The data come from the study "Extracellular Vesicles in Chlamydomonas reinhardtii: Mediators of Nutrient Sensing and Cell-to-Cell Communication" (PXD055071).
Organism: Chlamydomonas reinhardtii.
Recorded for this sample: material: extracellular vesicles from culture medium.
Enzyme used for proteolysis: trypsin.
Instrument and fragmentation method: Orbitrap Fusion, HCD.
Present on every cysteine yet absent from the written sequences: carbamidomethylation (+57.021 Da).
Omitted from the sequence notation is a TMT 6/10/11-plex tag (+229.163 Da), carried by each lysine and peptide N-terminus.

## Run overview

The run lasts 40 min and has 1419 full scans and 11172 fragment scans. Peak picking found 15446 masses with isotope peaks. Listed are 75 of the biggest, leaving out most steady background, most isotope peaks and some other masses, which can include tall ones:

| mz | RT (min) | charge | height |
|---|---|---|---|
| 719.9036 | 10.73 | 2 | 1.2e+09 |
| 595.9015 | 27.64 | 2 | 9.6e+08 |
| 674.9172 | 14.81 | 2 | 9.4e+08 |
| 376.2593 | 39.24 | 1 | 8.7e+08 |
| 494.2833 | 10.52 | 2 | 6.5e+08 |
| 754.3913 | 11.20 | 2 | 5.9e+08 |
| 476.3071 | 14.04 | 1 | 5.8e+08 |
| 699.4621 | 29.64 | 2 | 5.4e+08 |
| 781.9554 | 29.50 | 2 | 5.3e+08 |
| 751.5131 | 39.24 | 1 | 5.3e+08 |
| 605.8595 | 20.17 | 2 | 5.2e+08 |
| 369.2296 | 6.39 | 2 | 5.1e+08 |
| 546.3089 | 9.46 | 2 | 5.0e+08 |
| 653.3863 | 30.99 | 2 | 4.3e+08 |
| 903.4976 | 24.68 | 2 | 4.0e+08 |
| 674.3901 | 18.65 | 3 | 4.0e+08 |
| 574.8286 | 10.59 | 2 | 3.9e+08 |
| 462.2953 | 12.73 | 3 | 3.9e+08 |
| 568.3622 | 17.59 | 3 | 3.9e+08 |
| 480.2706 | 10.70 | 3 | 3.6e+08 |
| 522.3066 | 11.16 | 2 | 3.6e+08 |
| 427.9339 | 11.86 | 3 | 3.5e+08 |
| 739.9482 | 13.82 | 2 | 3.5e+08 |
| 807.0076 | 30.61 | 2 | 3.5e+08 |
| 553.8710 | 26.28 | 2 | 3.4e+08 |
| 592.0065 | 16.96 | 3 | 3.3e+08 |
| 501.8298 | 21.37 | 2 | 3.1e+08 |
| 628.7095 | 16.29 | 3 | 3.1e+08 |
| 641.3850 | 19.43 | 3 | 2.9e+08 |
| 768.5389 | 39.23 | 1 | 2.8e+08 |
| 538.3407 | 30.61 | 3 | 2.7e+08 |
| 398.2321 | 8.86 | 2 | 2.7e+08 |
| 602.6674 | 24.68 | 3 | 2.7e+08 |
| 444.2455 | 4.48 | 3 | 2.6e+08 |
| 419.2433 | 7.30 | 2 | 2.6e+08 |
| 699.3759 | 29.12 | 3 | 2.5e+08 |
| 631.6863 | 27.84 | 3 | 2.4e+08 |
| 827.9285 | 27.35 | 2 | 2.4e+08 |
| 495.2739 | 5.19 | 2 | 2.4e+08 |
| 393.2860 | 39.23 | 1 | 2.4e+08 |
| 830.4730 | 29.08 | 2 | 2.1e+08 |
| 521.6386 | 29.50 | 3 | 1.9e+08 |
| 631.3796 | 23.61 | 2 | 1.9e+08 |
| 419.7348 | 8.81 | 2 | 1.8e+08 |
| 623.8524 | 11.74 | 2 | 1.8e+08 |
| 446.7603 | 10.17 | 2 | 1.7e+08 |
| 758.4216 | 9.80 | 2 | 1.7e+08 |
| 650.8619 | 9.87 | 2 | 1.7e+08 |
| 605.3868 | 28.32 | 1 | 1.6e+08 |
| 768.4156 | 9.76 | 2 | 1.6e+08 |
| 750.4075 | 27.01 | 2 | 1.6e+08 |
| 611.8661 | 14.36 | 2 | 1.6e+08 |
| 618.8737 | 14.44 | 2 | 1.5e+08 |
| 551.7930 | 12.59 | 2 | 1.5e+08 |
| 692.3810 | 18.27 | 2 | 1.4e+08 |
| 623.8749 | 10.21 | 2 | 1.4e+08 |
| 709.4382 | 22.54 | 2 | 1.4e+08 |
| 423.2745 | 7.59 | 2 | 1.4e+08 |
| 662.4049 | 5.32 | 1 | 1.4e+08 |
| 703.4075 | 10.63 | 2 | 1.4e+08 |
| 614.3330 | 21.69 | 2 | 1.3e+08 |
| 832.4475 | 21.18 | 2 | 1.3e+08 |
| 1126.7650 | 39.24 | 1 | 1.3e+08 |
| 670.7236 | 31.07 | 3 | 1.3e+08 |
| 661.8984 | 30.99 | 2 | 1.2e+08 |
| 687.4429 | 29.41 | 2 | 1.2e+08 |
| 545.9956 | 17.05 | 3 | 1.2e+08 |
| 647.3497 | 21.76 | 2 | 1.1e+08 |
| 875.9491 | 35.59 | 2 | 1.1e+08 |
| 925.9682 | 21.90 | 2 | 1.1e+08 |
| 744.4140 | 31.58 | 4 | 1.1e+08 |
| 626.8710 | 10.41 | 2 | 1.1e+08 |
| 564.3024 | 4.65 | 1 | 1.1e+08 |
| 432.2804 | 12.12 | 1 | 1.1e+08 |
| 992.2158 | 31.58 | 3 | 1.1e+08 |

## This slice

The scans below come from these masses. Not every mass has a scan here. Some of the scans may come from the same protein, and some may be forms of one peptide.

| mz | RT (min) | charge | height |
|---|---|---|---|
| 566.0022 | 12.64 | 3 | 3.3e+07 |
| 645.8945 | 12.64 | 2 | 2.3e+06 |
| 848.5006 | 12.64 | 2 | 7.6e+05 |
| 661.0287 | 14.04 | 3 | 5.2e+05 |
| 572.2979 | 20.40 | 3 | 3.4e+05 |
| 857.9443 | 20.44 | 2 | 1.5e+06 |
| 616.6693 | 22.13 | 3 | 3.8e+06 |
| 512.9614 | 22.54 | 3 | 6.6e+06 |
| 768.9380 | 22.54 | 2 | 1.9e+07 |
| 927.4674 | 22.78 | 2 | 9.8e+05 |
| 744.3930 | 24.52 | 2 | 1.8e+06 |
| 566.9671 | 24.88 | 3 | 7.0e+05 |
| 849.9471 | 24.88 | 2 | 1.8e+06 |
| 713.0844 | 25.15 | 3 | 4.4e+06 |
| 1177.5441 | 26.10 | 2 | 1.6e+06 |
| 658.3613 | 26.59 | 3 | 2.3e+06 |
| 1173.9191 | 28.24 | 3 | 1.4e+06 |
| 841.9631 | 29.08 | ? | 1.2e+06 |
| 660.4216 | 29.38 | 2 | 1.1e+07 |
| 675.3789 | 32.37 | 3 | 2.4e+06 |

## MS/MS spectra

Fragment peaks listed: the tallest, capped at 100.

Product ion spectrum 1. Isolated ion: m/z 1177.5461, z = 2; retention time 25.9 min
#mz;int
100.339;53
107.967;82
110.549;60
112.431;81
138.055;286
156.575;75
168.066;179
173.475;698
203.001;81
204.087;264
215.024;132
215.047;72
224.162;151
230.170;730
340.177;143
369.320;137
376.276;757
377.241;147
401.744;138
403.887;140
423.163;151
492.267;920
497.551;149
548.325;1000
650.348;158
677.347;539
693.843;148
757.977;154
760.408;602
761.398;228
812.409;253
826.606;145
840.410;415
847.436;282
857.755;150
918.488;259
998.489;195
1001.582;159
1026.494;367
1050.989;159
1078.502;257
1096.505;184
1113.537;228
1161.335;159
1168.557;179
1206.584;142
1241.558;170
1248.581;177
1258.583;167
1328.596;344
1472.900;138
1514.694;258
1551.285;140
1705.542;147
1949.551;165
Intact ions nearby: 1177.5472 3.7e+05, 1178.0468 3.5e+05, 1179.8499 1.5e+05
Peaks accounted for: 376.276 = y1 +K; 548.325 = y3 +GD; 760.408 = y5 +PD; 847.436 = y6 +S; 918.488 = y7 +A; 1078.502 = y8 +C; 1241.558 = y9 +Y; 1328.596 = y10 +S; 1514.694 = y11 +W; 377.241 = b1 +F; 492.267 = b2 +N[Deamidated]; 677.347 = b4 +GQ; 840.410 = b5 +Y; 1026.494 = b6 +W; 1113.537 = b7 +S; 1096.505 = b7-NH3; 1258.583 = b8-H2O; 998.489 = a6; 1168.557 = p-H2O++; 230.170 = cleaved tag
Putative peptide: FN[Deamidated]GQYWSYCASPDGDK - high, 99%
Source protein: Kringle domain-containing protein (CHLRE_05g240900v5, A0A2K3DT71)

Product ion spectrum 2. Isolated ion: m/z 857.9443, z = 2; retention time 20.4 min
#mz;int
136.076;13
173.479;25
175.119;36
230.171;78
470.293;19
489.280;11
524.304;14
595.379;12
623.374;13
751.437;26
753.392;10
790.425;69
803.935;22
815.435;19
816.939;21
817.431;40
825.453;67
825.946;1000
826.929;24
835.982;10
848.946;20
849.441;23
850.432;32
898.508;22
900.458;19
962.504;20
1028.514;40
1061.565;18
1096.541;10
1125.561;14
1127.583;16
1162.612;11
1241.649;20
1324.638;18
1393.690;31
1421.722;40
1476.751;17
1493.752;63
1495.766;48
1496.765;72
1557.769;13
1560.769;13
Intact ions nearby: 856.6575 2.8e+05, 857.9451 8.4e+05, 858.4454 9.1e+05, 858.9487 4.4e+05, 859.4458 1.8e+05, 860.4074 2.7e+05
Peaks accounted for: 175.119 = y1 +R; 489.280 = y4 +SQV; 753.392 = y6 +YT; 900.458 = y7 +F; 1028.514 = y8 +Q; 1127.583 = y9 +V; 1241.649 = y10 +N; 815.435 = b5; 962.504 = b6 +F; 1125.561 = b7 +Y; 524.304 = b3-CH4SO; 623.374 = b4-CH4SO; 751.437 = b5-CH4SO; 1061.565 = b7-CH4SO; 1162.612 = b8-CH4SO; 825.946 = p-CH4SO++; 848.946 = p-H2O++; 849.441 = p-NH3++; 136.076 = immonium Y; 230.171 = cleaved tag
Putative peptide: PM[Oxidation]NVQFYTSQVR - fairly high, 85%
Source protein: Kringle domain-containing protein (CHLRE_05g240900v5, A0A2K3DT71)

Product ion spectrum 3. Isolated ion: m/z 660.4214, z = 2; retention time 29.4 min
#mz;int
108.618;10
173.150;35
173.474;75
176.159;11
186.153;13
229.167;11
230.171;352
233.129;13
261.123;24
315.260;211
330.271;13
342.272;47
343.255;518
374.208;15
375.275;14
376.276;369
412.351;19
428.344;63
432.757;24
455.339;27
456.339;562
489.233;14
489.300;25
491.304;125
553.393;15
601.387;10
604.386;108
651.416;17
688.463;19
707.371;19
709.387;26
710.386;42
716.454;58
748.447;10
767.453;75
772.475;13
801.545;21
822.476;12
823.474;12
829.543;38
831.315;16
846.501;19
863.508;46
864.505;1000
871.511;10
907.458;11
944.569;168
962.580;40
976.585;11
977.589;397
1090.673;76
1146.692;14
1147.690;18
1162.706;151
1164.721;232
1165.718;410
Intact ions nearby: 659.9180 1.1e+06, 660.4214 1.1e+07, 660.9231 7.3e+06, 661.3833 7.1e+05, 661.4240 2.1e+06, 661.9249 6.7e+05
Peaks accounted for: 376.276 = y1 +K; 491.304 = y2 +D; 604.386 = y3 +I; 767.453 = y4 +Y; 864.505 = y5 +P; 432.757 = y5++; 977.589 = y6 +L; 489.300 = y6++; 343.255 = b1 +I; 456.339 = b2 +L; 553.393 = b3 +P; 716.454 = b4 +Y; 829.543 = b5 +I; 944.569 = b6 +D; 846.501 = y5-H2O; 315.260 = a1; 428.344 = a2; 688.463 = a4; 801.545 = a5; 651.416 = p-H2O++; 233.129 = internal PY-CO; 261.123 = internal PY; 374.208 = internal LPY; 489.233 = internal PYID; 230.171 = cleaved tag
Putative peptide: ILPYIDK - high, 99%
Source protein: MIR domain-containing protein (CHLRE_16g665450v5, A0A2K3CTW4)

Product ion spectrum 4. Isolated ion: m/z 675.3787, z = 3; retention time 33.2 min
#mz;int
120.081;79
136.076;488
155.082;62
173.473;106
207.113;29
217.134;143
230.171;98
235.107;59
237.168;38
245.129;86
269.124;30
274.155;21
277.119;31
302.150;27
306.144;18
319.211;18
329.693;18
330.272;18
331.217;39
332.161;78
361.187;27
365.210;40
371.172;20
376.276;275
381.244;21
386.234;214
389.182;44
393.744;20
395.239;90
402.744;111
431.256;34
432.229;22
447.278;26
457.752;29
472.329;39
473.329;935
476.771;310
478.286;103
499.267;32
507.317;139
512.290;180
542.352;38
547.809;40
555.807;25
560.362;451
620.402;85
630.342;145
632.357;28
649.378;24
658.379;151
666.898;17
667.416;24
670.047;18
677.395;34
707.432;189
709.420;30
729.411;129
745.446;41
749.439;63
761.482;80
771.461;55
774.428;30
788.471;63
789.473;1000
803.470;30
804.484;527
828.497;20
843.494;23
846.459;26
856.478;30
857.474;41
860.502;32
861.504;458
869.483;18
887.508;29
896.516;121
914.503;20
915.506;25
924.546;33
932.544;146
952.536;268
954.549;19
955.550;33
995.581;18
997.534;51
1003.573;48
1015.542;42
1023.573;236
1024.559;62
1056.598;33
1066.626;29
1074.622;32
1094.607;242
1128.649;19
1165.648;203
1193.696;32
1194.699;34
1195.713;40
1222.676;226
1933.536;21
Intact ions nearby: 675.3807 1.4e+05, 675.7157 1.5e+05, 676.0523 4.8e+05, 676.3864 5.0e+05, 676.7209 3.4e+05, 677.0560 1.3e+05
Peaks accounted for: 376.276 = y1 +K; 507.317 = y2 +M; 620.402 = y3 +I; 749.439 = y4 +E; 896.516 = y5 +F; 869.483 = y14++; 630.342 = b5; 729.411 = b6 +V; 857.474 = b7 +Q; 914.503 = b8 +G; 1015.542 = b9 +T; 997.534 = b9-H2O; 120.081 = immonium F; 230.171 = cleaved tag
Putative peptide: GGNTAVQGTLFEIMK - fairly high, 90%
Source protein: MIR domain-containing protein (CHLRE_16g665450v5, A0A2K3CTW4)

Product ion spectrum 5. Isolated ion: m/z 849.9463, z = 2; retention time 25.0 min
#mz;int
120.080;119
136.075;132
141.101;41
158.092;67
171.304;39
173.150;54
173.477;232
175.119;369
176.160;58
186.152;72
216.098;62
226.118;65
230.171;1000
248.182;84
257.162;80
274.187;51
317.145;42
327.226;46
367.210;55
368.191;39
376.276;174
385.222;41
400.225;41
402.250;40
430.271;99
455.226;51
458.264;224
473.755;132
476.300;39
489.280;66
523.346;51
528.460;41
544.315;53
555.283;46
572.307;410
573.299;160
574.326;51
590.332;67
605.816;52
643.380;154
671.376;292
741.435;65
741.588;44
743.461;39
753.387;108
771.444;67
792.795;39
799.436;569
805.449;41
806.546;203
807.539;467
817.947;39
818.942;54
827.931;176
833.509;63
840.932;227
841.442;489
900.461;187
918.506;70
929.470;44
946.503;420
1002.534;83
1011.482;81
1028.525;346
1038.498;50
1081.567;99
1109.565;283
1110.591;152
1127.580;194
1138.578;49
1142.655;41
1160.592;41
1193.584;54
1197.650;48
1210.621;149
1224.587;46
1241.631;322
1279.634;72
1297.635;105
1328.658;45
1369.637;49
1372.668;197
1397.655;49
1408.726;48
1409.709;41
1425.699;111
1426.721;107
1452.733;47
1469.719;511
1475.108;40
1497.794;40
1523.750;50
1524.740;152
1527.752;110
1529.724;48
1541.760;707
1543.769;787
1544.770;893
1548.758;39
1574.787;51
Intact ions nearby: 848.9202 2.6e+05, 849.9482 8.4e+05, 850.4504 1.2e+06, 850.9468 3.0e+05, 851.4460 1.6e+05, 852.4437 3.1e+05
Against scan 2, this peptide measures about 16.00 Da lighter. The peaks in common include that scan's y1, y4, y6, y7, y8, y9 and y10. Shifted by that mass: scan 2's b5 to 799.436, b6 to 946.503, b7 to 1109.565.
Peaks accounted for: 175.119 = y1 +R; 274.187 = y2 +V; 402.250 = y3 +Q; 489.280 = y4 +S; 590.332 = y5 +T; 753.387 = y6 +Y; 900.461 = y7 +F; 1028.525 = y8 +Q; 1127.580 = y9 +V; 1241.631 = y10 +N; 1372.668 = y11 +M; 327.226 = b1 +P; 458.264 = b2 +M; 572.307 = b3 +N; 671.376 = b4 +V; 799.436 = b5 +Q; 946.503 = b6 +F; 1109.565 = b7 +Y; 1210.621 = b8 +T; 1297.635 = b9 +S; 1425.699 = b10 +Q; 158.092 = y1-NH3; 257.162 = y2-NH3; 385.222 = y3-NH3; 573.299 = y5-NH3; 368.191 = y6-H2O++; 1011.482 = y8-NH3; 1224.587 = y10-NH3; 555.283 = b3-NH3; 929.470 = b6-NH3; 1193.584 = b8-NH3; 1279.634 = b9-H2O; 430.271 = a2; 544.315 = a3; 643.380 = a4; 771.444 = a5; 918.506 = a6; 1081.567 = a7; 840.932 = p-H2O++; 841.442 = p-NH3++; 216.098 = internal SQ; 317.145 = internal TSQ; 120.080 = immonium F; 136.075 = immonium Y; 230.171 = cleaved tag
Putative peptide: PMNVQFYTSQVR - high, 99%
Source protein: Kringle domain-containing protein (CHLRE_05g240900v5, A0A2K3DT71)

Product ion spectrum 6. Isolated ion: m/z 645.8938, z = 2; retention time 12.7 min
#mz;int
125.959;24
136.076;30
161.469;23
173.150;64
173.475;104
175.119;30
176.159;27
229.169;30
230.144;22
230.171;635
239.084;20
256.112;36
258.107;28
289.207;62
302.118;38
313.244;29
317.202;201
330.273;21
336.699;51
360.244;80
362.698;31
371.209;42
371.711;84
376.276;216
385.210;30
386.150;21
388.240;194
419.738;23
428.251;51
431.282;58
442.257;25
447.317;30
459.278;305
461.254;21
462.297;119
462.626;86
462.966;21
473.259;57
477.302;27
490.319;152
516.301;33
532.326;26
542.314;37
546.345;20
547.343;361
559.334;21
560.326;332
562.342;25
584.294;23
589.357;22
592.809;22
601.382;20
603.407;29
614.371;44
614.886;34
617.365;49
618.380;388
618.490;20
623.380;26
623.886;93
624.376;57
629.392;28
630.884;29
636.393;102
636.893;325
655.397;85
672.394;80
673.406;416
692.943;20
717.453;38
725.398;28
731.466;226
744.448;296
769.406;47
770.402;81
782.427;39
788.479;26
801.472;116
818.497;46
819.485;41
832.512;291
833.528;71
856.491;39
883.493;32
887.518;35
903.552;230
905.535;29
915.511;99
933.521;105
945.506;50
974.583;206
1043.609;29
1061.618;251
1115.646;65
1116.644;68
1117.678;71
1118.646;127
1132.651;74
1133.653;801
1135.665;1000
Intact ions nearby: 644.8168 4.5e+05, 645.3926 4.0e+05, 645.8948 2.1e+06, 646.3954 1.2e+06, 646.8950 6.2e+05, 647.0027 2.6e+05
Peaks accounted for: 376.276 = y1 +K; 490.319 = y2 +N; 547.343 = y3 +G; 618.380 = y4 +A; 731.466 = y5 +L; 832.512 = y6 +T; 903.552 = y7 +A; 974.583 = y8 +A; 317.202 = b1 +S; 388.240 = b2 +A; 459.278 = b3 +A; 560.326 = b4 +T; 673.406 = b5 +L; 744.448 = b6 +A; 801.472 = b7 +G; 915.511 = b8 +N; 542.314 = b4-H2O; 655.397 = b5-H2O; 289.207 = a1; 360.244 = a2; 431.282 = a3; 887.518 = a8; 636.893 = p-H2O++; 230.171 = cleaved tag
Putative peptide: SAATLAGNK - high, 99%
Source protein: MIR domain-containing protein (CHLRE_16g665450v5, A0A2K3CTW4)

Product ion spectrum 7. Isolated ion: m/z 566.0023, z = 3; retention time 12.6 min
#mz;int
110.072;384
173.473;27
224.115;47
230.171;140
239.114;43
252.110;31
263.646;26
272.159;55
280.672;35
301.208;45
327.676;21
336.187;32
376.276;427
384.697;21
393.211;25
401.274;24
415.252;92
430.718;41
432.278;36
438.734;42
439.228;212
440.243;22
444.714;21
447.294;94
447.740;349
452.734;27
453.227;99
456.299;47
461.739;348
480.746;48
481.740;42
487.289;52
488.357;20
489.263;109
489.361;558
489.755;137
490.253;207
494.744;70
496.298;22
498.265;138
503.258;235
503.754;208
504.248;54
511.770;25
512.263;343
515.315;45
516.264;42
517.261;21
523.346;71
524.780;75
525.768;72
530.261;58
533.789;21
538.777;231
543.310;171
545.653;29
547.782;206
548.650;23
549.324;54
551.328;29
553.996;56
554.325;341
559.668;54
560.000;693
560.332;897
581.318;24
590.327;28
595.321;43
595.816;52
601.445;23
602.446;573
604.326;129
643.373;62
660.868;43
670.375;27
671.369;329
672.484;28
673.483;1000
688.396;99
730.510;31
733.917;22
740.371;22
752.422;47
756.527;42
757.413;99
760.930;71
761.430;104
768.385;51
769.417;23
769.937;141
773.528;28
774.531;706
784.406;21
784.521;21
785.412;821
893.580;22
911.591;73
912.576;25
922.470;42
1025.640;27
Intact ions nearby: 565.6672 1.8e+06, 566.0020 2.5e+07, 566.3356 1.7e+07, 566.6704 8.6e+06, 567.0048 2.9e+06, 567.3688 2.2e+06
Peaks accounted for: 376.276 = y1 +K; 489.361 = y2 +L; 602.446 = y3 +L; 673.483 = y4 +A; 774.531 = y5 +T; 911.591 = y6 +H; 456.299 = y6++; 1025.640 = y7 +N; 301.208 = b1 +A; 415.252 = b2 +N; 543.310 = b3 +Q; 671.369 = b4 +Q; 785.412 = b5 +N; 922.470 = b6 +H; 461.739 = b6++; 512.263 = b7++ +T; 547.782 = b8++ +A; 604.326 = b9++ +L; 660.868 = b10++ +L; 756.527 = y5-H2O; 893.580 = y6-H2O; 447.294 = y6-H2O++; 768.385 = b5-NH3; 452.734 = b6-H2O++; 453.227 = b6-NH3++; 503.258 = b7-H2O++; 503.754 = b7-NH3++; 538.777 = b8-H2O++; 595.321 = b9-H2O++; 595.816 = b9-NH3++; 515.315 = a3; 643.373 = a4; 757.413 = a5; 560.000 = p-H2O+++; 560.332 = p-NH3+++; 224.115 = internal NH-CO; 239.114 = internal HT; 252.110 = internal NH; 110.072 = immonium H; 230.171 = cleaved tag
Putative peptide: ANQQNHTALLK - high, 99%
Source protein: Uncharacterized protein (CHLRE_10g459250v5, A8I0Y2)

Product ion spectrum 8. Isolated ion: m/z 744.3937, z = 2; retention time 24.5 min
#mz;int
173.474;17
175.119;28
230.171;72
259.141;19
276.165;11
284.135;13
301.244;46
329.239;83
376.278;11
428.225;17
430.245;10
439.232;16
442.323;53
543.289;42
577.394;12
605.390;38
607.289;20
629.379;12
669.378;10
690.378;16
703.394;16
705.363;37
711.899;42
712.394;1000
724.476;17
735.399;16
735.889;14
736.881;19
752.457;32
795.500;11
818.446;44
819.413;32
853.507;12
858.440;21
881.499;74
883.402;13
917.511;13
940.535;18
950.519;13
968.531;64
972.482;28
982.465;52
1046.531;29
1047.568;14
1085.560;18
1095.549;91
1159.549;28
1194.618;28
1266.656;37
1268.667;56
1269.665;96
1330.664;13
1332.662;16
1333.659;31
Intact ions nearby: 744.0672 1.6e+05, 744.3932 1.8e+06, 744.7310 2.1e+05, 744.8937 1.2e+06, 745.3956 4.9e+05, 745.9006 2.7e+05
Peaks accounted for: 175.119 = y1 +R; 276.165 = y2 +T; 607.289 = y5 +SPM[Oxidation]; 883.402 = y7 +FE; 1159.549 = y9 +LY; 329.239 = b1 +V; 442.323 = b2 +L; 605.390 = b3 +Y; 752.457 = b4 +F; 881.499 = b5 +E; 968.531 = b6 +S; 259.141 = y2-NH3; 543.289 = y5-CH4SO; 982.465 = y8-CH4SO; 1095.549 = y9-CH4SO; 950.519 = b6-H2O; 1047.568 = b7-H2O; 1194.618 = b8-H2O; 301.244 = a1; 577.394 = a3; 853.507 = a5; 940.535 = a6; 712.394 = p-CH4SO++; 735.889 = p-NH3++; 230.171 = cleaved tag
Putative peptide: VLYFESPM[Oxidation]TR - high, 99%
Source protein: MIR domain-containing protein (CHLRE_16g665450v5, A0A2K3CTW4)

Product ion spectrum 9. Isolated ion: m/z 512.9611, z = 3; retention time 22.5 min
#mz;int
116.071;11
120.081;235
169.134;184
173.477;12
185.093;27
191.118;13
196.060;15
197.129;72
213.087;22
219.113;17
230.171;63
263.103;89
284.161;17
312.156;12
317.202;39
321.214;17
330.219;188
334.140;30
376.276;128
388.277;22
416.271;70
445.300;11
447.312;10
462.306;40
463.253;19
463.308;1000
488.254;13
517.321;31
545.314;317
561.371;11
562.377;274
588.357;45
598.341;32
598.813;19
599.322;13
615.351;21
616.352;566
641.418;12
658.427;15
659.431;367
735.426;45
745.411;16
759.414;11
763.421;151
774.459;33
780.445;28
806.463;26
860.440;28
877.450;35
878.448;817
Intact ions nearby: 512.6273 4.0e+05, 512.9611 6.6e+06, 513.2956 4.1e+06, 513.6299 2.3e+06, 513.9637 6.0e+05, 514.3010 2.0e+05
Peaks accounted for: 376.276 = y1 +K; 463.308 = y2 +S; 562.377 = y3 +V; 659.431 = y4 +P; 330.219 = y4++; 774.459 = y5 +D; 317.202 = b1 +S; 416.271 = b2 +V; 545.314 = b3 +E; 616.352 = b4 +A; 763.421 = b5 +F; 878.448 = b6 +D; 445.300 = y2-H2O; 641.418 = y4-H2O; 321.214 = y4-H2O++; 598.341 = b4-H2O; 745.411 = b5-H2O; 860.440 = b6-H2O; 388.277 = a2; 517.321 = a3; 588.357 = a4; 735.426 = a5; 169.134 = internal PV-CO; 185.093 = internal DP-CO; 191.118 = internal AF-CO; 197.129 = internal PV; 213.087 = internal DP; 219.113 = internal AF; 263.103 = internal FD; 284.161 = internal PVS; 312.156 = internal DPV; 334.140 = internal AFD; 120.081 = immonium F; 230.171 = cleaved tag
Putative peptide: SVEAFDPVSK - high, 99%
Source protein: Kelch repeat protein (CHLRE_03g192350v5, A8IWE8)

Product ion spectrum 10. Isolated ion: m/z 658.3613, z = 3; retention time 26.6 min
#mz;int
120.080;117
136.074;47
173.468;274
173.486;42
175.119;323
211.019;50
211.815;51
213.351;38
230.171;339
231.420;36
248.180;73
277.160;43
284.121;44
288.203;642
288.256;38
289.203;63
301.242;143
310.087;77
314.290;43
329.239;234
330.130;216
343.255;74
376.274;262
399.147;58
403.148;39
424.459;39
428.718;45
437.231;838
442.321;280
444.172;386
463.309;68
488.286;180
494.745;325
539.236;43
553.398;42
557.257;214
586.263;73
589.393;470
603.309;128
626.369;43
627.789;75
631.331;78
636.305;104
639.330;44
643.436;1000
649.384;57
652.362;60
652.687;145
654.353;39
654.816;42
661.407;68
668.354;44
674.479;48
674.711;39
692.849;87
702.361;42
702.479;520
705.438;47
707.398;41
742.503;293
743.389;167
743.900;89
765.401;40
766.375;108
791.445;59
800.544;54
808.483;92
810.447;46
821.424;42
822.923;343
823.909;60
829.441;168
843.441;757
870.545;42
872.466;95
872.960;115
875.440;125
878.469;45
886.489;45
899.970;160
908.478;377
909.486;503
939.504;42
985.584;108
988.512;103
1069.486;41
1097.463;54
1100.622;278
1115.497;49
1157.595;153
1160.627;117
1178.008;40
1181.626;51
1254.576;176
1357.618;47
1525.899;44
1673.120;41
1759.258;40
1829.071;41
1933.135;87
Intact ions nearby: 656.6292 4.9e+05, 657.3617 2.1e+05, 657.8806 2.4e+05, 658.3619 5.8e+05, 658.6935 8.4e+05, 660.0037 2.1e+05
Peaks accounted for: 175.119 = y1 +R; 288.203 = y2 +L; 488.286 = y4 +AE; 603.309 = y5 +D; 437.231 = y7++ +NR; 494.745 = y8++ +D; 636.305 = y11++ +PAD; 692.849 = y12++ +L; 766.375 = y13++ +F; 822.923 = y14++ +L; 329.239 = b1 +V; 442.321 = b2 +L; 589.393 = b3 +F; 702.479 = b4 +L; 985.584 = b7 +PAD; 1100.622 = b8 +D; 843.441 = b13++; 899.970 = b14++ +L; 428.718 = y7-NH3++; 1254.576 = y11-NH3; 627.789 = y11-NH3++; 301.242 = a1; 674.479 = a4; 652.362 = p-H2O+++; 652.687 = p-NH3+++; 120.080 = immonium F; 230.171 = cleaved tag
Putative peptide: VLFLPADDNRDAELR - high, 99%
Source protein: MIR domain-containing protein (CHLRE_16g665450v5, A0A2K3CTW4)

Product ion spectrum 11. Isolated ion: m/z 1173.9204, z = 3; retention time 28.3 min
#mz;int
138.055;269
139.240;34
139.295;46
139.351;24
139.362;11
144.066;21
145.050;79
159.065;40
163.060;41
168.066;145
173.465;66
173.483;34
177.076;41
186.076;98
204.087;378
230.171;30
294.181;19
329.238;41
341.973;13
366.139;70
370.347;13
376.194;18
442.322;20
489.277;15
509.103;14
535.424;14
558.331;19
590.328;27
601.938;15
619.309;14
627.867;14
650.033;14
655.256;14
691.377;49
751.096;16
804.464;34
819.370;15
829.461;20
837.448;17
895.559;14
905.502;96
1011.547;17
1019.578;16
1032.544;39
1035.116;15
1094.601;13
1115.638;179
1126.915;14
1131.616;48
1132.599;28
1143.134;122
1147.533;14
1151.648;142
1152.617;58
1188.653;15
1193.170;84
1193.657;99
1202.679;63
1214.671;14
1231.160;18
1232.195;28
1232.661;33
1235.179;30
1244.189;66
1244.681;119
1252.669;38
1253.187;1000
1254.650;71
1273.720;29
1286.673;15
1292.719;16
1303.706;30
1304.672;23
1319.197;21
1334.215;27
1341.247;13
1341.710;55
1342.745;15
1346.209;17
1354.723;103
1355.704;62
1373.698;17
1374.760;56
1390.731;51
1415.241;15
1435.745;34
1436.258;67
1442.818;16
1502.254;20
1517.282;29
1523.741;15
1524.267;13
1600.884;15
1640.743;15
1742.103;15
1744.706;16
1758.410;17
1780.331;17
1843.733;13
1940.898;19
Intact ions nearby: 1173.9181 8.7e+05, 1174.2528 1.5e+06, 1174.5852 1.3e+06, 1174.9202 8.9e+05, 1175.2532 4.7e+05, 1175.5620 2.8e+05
Peaks accounted for: 376.194 = y3 +NSR; 489.277 = y4 +L; 590.328 = y5 +T; 691.377 = y6 +T; 804.464 = y7 +L; 905.502 = y8 +T; 1115.638 = y10 +PI; 558.331 = y10++; 1202.679 = y11 +S; 1273.720 = y12 +A; 1374.760 = y13 +T; 329.238 = b1 +V; 442.322 = b2 +L; 829.461 = b6; 1011.547 = b8-H2O; 138.055 = oxonium HexNAc fragment; 144.066 = oxonium HexNAc fragment; 168.066 = oxonium HexNAc-2H2O; 186.076 = oxonium HexNAc-H2O; 204.087 = oxonium HexNAc; 366.139 = oxonium HexHexNAc; 1151.648 = Y0++; 1253.187 = Y1++; 1354.723 = Y2++; 1435.745 = Y3++; 230.171 = cleaved tag; 1436.258 = Y3++ 13C
Putative peptide: VLNGSEVTASPITLTTLNSR plus an N-glycan near 1216 Da; its composition is open, taking the precursor as the M+1 isotope peak - fairly high, 90%
Source protein: FAS1 domain-containing protein (CHLRE_12g492650v5, A0A2K3D1W6)

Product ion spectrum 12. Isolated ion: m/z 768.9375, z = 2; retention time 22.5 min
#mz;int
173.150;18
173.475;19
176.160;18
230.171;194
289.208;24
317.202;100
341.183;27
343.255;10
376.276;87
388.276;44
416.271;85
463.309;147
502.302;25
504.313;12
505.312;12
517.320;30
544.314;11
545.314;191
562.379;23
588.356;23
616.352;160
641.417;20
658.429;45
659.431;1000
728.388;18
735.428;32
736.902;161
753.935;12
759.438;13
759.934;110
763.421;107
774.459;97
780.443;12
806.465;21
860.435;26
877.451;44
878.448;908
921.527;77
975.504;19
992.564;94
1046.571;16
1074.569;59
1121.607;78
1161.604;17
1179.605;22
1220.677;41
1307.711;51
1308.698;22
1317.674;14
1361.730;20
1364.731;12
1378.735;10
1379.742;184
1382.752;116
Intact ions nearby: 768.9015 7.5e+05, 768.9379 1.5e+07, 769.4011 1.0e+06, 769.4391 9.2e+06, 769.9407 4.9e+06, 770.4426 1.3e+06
Same neutral mass as scan 9, in a different charge state and at about the same time. Shared peaks include that scan's b4, b5, b6, y1, y2, y3, y4 and y5.
Peaks accounted for: 376.276 = y1 +K; 463.309 = y2 +S; 562.379 = y3 +V; 659.431 = y4 +P; 774.459 = y5 +D; 921.527 = y6 +F; 992.564 = y7 +A; 1121.607 = y8 +E; 1220.677 = y9 +V; 317.202 = b1 +S; 416.271 = b2 +V; 545.314 = b3 +E; 616.352 = b4 +A; 763.421 = b5 +F; 878.448 = b6 +D; 975.504 = b7 +P; 1074.569 = b8 +V; 1161.604 = b9 +S; 641.417 = y4-H2O; 860.435 = b6-H2O; 289.208 = a1; 388.276 = a2; 517.320 = a3; 588.356 = a4; 735.428 = a5; 1046.571 = a8; 759.934 = p-H2O++; 230.171 = cleaved tag
Putative peptide: SVEAFDPVSK - high, 99%
Source protein: Kelch repeat protein (CHLRE_03g192350v5, A8IWE8)

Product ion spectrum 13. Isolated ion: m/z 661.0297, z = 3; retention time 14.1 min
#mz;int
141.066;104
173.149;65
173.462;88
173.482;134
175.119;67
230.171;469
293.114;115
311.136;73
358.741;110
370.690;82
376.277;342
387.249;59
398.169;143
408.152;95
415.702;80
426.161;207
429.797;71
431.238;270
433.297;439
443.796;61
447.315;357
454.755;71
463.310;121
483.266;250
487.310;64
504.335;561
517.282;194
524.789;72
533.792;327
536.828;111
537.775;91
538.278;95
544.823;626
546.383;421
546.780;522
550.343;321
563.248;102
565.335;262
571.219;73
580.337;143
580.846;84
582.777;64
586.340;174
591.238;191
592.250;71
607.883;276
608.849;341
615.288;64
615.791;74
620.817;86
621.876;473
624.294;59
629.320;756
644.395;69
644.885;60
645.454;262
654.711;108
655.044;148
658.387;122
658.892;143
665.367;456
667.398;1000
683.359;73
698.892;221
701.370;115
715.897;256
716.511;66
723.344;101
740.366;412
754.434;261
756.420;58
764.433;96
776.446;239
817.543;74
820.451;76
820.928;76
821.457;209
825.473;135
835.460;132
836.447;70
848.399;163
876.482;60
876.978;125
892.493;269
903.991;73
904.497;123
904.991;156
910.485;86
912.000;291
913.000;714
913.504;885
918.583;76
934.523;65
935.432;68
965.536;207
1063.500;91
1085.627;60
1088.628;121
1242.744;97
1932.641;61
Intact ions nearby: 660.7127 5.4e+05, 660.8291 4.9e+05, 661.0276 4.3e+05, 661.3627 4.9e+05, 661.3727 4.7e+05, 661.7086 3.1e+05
Peaks accounted for: 376.277 = y1 +K; 447.315 = y2 +A; 546.383 = y3 +V; 645.454 = y4 +V; 358.741 = y5++ +A; 817.543 = y6 +T; 918.583 = y7 +T; 517.282 = b3 +ESA; 701.370 = b5 +PS; 848.399 = b6 +M[Oxidation]; 935.432 = b7 +S; 1063.500 = b8 +Q; 683.359 = b5-H2O; 230.171 = cleaved tag
Putative peptide: ESAPSM[Oxidation]SQTTAVVAK - fairly high, 90%
Source protein: MIR domain-containing protein (CHLRE_16g665450v5, A0A2K3CTW4)

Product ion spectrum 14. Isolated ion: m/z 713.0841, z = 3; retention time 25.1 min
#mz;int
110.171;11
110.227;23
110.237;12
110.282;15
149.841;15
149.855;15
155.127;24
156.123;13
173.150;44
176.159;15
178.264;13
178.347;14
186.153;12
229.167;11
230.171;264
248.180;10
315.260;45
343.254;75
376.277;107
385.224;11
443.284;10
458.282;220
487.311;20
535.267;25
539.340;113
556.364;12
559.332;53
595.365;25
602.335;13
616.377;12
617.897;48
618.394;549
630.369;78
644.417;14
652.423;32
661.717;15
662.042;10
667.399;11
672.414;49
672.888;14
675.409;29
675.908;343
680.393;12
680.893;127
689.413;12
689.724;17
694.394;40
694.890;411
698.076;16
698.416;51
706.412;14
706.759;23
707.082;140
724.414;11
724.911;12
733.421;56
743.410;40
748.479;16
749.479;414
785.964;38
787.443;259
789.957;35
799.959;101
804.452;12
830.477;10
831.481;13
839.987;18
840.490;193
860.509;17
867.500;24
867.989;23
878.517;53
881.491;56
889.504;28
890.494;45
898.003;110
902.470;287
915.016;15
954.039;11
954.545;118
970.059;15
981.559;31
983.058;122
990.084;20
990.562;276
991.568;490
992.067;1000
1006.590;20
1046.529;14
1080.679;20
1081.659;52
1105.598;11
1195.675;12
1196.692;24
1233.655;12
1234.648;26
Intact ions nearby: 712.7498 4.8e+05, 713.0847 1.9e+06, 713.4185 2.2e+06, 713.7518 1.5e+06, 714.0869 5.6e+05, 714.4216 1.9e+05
Peaks accounted for: 376.277 = y1 +K; 539.340 = y2 +Y; 652.423 = y3 +L; 749.479 = y4 +P; 878.517 = y5 +E; 618.394 = y6++ +K; 675.908 = y7++ +D; 733.421 = y8++ +D; 789.957 = y9++ +I; 840.490 = y10++ +T; 898.003 = y11++ +D; 343.254 = b1 +L; 458.282 = b2 +D; 559.332 = b3 +T; 672.414 = b4 +I; 787.443 = b5 +D; 902.470 = b6 +D; 630.369 = b7++ +K; 694.890 = b8++ +E; 743.410 = b9++ +P; 799.959 = b10++ +L; 881.491 = b11++ +Y; 860.509 = y5-H2O; 667.399 = y7-NH3++; 724.414 = y8-H2O++; 724.911 = y8-NH3++; 831.481 = y10-H2O++; 315.260 = a1; 644.417 = a4; 707.082 = p-H2O+++; 487.311 = internal KE; 602.335 = internal DKE; 230.171 = cleaved tag
Putative peptide: LDTIDDKEPLYK - high, 99%
Source protein: MIR domain-containing protein (CHLRE_16g665450v5, A0A2K3CTW4)

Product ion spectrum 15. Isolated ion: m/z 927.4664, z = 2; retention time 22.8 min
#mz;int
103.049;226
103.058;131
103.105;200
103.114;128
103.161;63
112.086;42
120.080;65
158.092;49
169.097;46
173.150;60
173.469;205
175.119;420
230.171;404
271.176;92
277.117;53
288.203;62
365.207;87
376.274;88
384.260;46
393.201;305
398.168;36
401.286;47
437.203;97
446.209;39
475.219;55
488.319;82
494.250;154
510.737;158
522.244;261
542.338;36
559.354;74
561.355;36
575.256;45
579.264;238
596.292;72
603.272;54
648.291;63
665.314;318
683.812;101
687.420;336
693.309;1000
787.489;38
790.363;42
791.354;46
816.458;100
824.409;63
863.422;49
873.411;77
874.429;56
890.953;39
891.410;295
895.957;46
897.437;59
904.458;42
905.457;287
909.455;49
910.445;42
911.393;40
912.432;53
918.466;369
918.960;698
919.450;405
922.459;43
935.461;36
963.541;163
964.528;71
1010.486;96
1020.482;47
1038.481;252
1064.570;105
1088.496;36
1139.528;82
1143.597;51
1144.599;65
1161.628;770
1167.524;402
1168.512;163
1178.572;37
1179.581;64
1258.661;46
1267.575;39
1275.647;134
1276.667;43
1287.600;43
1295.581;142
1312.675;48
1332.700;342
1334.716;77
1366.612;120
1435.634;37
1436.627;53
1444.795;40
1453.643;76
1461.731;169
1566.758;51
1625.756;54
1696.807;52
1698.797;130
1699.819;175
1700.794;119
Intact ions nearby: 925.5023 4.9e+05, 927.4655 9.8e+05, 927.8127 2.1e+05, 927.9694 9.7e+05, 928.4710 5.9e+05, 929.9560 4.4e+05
Peaks accounted for: 175.119 = y1 +R; 288.203 = y2 +L; 401.286 = y3 +L; 488.319 = y4 +S; 559.354 = y5 +A; 687.420 = y6 +Q; 816.458 = y7 +E; 963.541 = y8 +F; 1064.570 = y9 +T; 1161.628 = y10 +P; 1332.700 = y12 +GN; 1461.731 = y13 +E; 393.201 = b1 +M[Dioxidation]; 522.244 = b2 +E; 579.264 = b3 +G; 693.309 = b4 +N; 790.363 = b5 +P; 891.410 = b6 +T; 1038.481 = b7 +F; 1167.524 = b8 +E; 1295.581 = b9 +Q; 1366.612 = b10 +A; 1453.643 = b11 +S; 1566.758 = b12 +L; 158.092 = y1-NH3; 271.176 = y2-NH3; 384.260 = y3-NH3; 542.338 = y5-NH3; 1143.597 = y10-H2O; 1144.599 = y10-NH3; 1258.661 = y11-NH3; 873.411 = b6-H2O; 1020.482 = b7-H2O; 1435.634 = b11-H2O; 1436.627 = b11-NH3; 365.207 = a1; 494.250 = a2; 665.314 = a4; 1010.486 = a7; 1139.528 = a8; 918.466 = p-H2O++; 918.960 = p-NH3++; 277.117 = internal FE; 398.168 = internal EGNP; 475.219 = internal PTFE; 112.086 = immonium R-NH3; 120.080 = immonium F; 230.171 = cleaved tag
Putative peptide: M[Dioxidation]EGNPTFEQASLLR - fairly high, 90%
Source protein: MIR domain-containing protein (CHLRE_16g665450v5, A0A2K3CTW4)

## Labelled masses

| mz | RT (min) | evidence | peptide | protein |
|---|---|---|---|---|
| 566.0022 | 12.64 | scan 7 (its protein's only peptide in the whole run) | ANQQNHTALLK | Uncharacterized protein (A8I0Y2) (rests on one peptide) |
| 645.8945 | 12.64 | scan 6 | SAATLAGNK | MIR domain-containing protein (A0A2K3CTW4) |
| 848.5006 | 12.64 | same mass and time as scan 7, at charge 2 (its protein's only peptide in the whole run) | ANQQNHTALLK | Uncharacterized protein (A8I0Y2) (rests on one peptide) |
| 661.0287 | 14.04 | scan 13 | ESAPSM[Oxidation]SQTTAVVAK | MIR domain-containing protein (A0A2K3CTW4) |
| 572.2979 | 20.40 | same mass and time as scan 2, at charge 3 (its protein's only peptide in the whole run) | PM[Oxidation]NVQFYTSQVR | Kringle domain-containing protein (A0A2K3DT71) (rests on one peptide) |
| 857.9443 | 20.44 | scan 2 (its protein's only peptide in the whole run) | PM[Oxidation]NVQFYTSQVR | Kringle domain-containing protein (A0A2K3DT71) (rests on one peptide) |
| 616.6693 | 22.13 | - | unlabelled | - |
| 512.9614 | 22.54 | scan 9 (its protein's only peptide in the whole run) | SVEAFDPVSK | Kelch repeat protein (A8IWE8) (rests on one peptide) |
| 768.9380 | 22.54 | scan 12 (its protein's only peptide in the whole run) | SVEAFDPVSK | Kelch repeat protein (A8IWE8) (rests on one peptide) |
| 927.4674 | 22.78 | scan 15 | M[Dioxidation]EGNPTFEQASLLR | MIR domain-containing protein (A0A2K3CTW4) |
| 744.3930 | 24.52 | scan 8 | VLYFESPM[Oxidation]TR | MIR domain-containing protein (A0A2K3CTW4) |
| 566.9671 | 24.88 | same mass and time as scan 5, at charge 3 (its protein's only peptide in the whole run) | PMNVQFYTSQVR | Kringle domain-containing protein (A0A2K3DT71) (rests on one peptide) |
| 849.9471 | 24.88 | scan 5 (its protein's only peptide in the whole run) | PMNVQFYTSQVR | Kringle domain-containing protein (A0A2K3DT71) (rests on one peptide) |
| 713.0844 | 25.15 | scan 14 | LDTIDDKEPLYK | MIR domain-containing protein (A0A2K3CTW4) |
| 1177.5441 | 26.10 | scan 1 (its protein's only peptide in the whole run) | FN[Deamidated]GQYWSYCASPDGDK | Kringle domain-containing protein (A0A2K3DT71) (rests on one peptide) |
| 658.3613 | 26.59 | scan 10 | VLFLPADDNRDAELR | MIR domain-containing protein (A0A2K3CTW4) |
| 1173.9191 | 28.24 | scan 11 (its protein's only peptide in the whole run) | VLNGSEVTASPITLTTLNSR with an N-glycan of about 1216 Da, composition not settled, taking the precursor as the M+1 isotope peak | FAS1 domain-containing protein (A0A2K3D1W6) (rests on one peptide) |
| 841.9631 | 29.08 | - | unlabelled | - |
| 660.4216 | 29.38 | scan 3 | ILPYIDK | MIR domain-containing protein (A0A2K3CTW4) |
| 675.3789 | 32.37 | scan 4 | GGNTAVQGTLFEIMK | MIR domain-containing protein (A0A2K3CTW4) |

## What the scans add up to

- Scans 1, 2 and 5: 2 peptides of Kringle domain-containing protein (CHLRE_05g240900v5, A0A2K3DT71). These scans cover residues 440-451 and 838-853 of its 1210 residues.
- Scans 3, 4, 6, 8, 10, 13, 14 and 15: 8 peptides of MIR domain-containing protein (CHLRE_16g665450v5, A0A2K3CTW4). These scans cover residues 340-349, 1212-1220, 1279-1290, 1585-1599, 1880-1894, 1944-1957, 2106-2120 and 2635-2641 of its 3210 residues.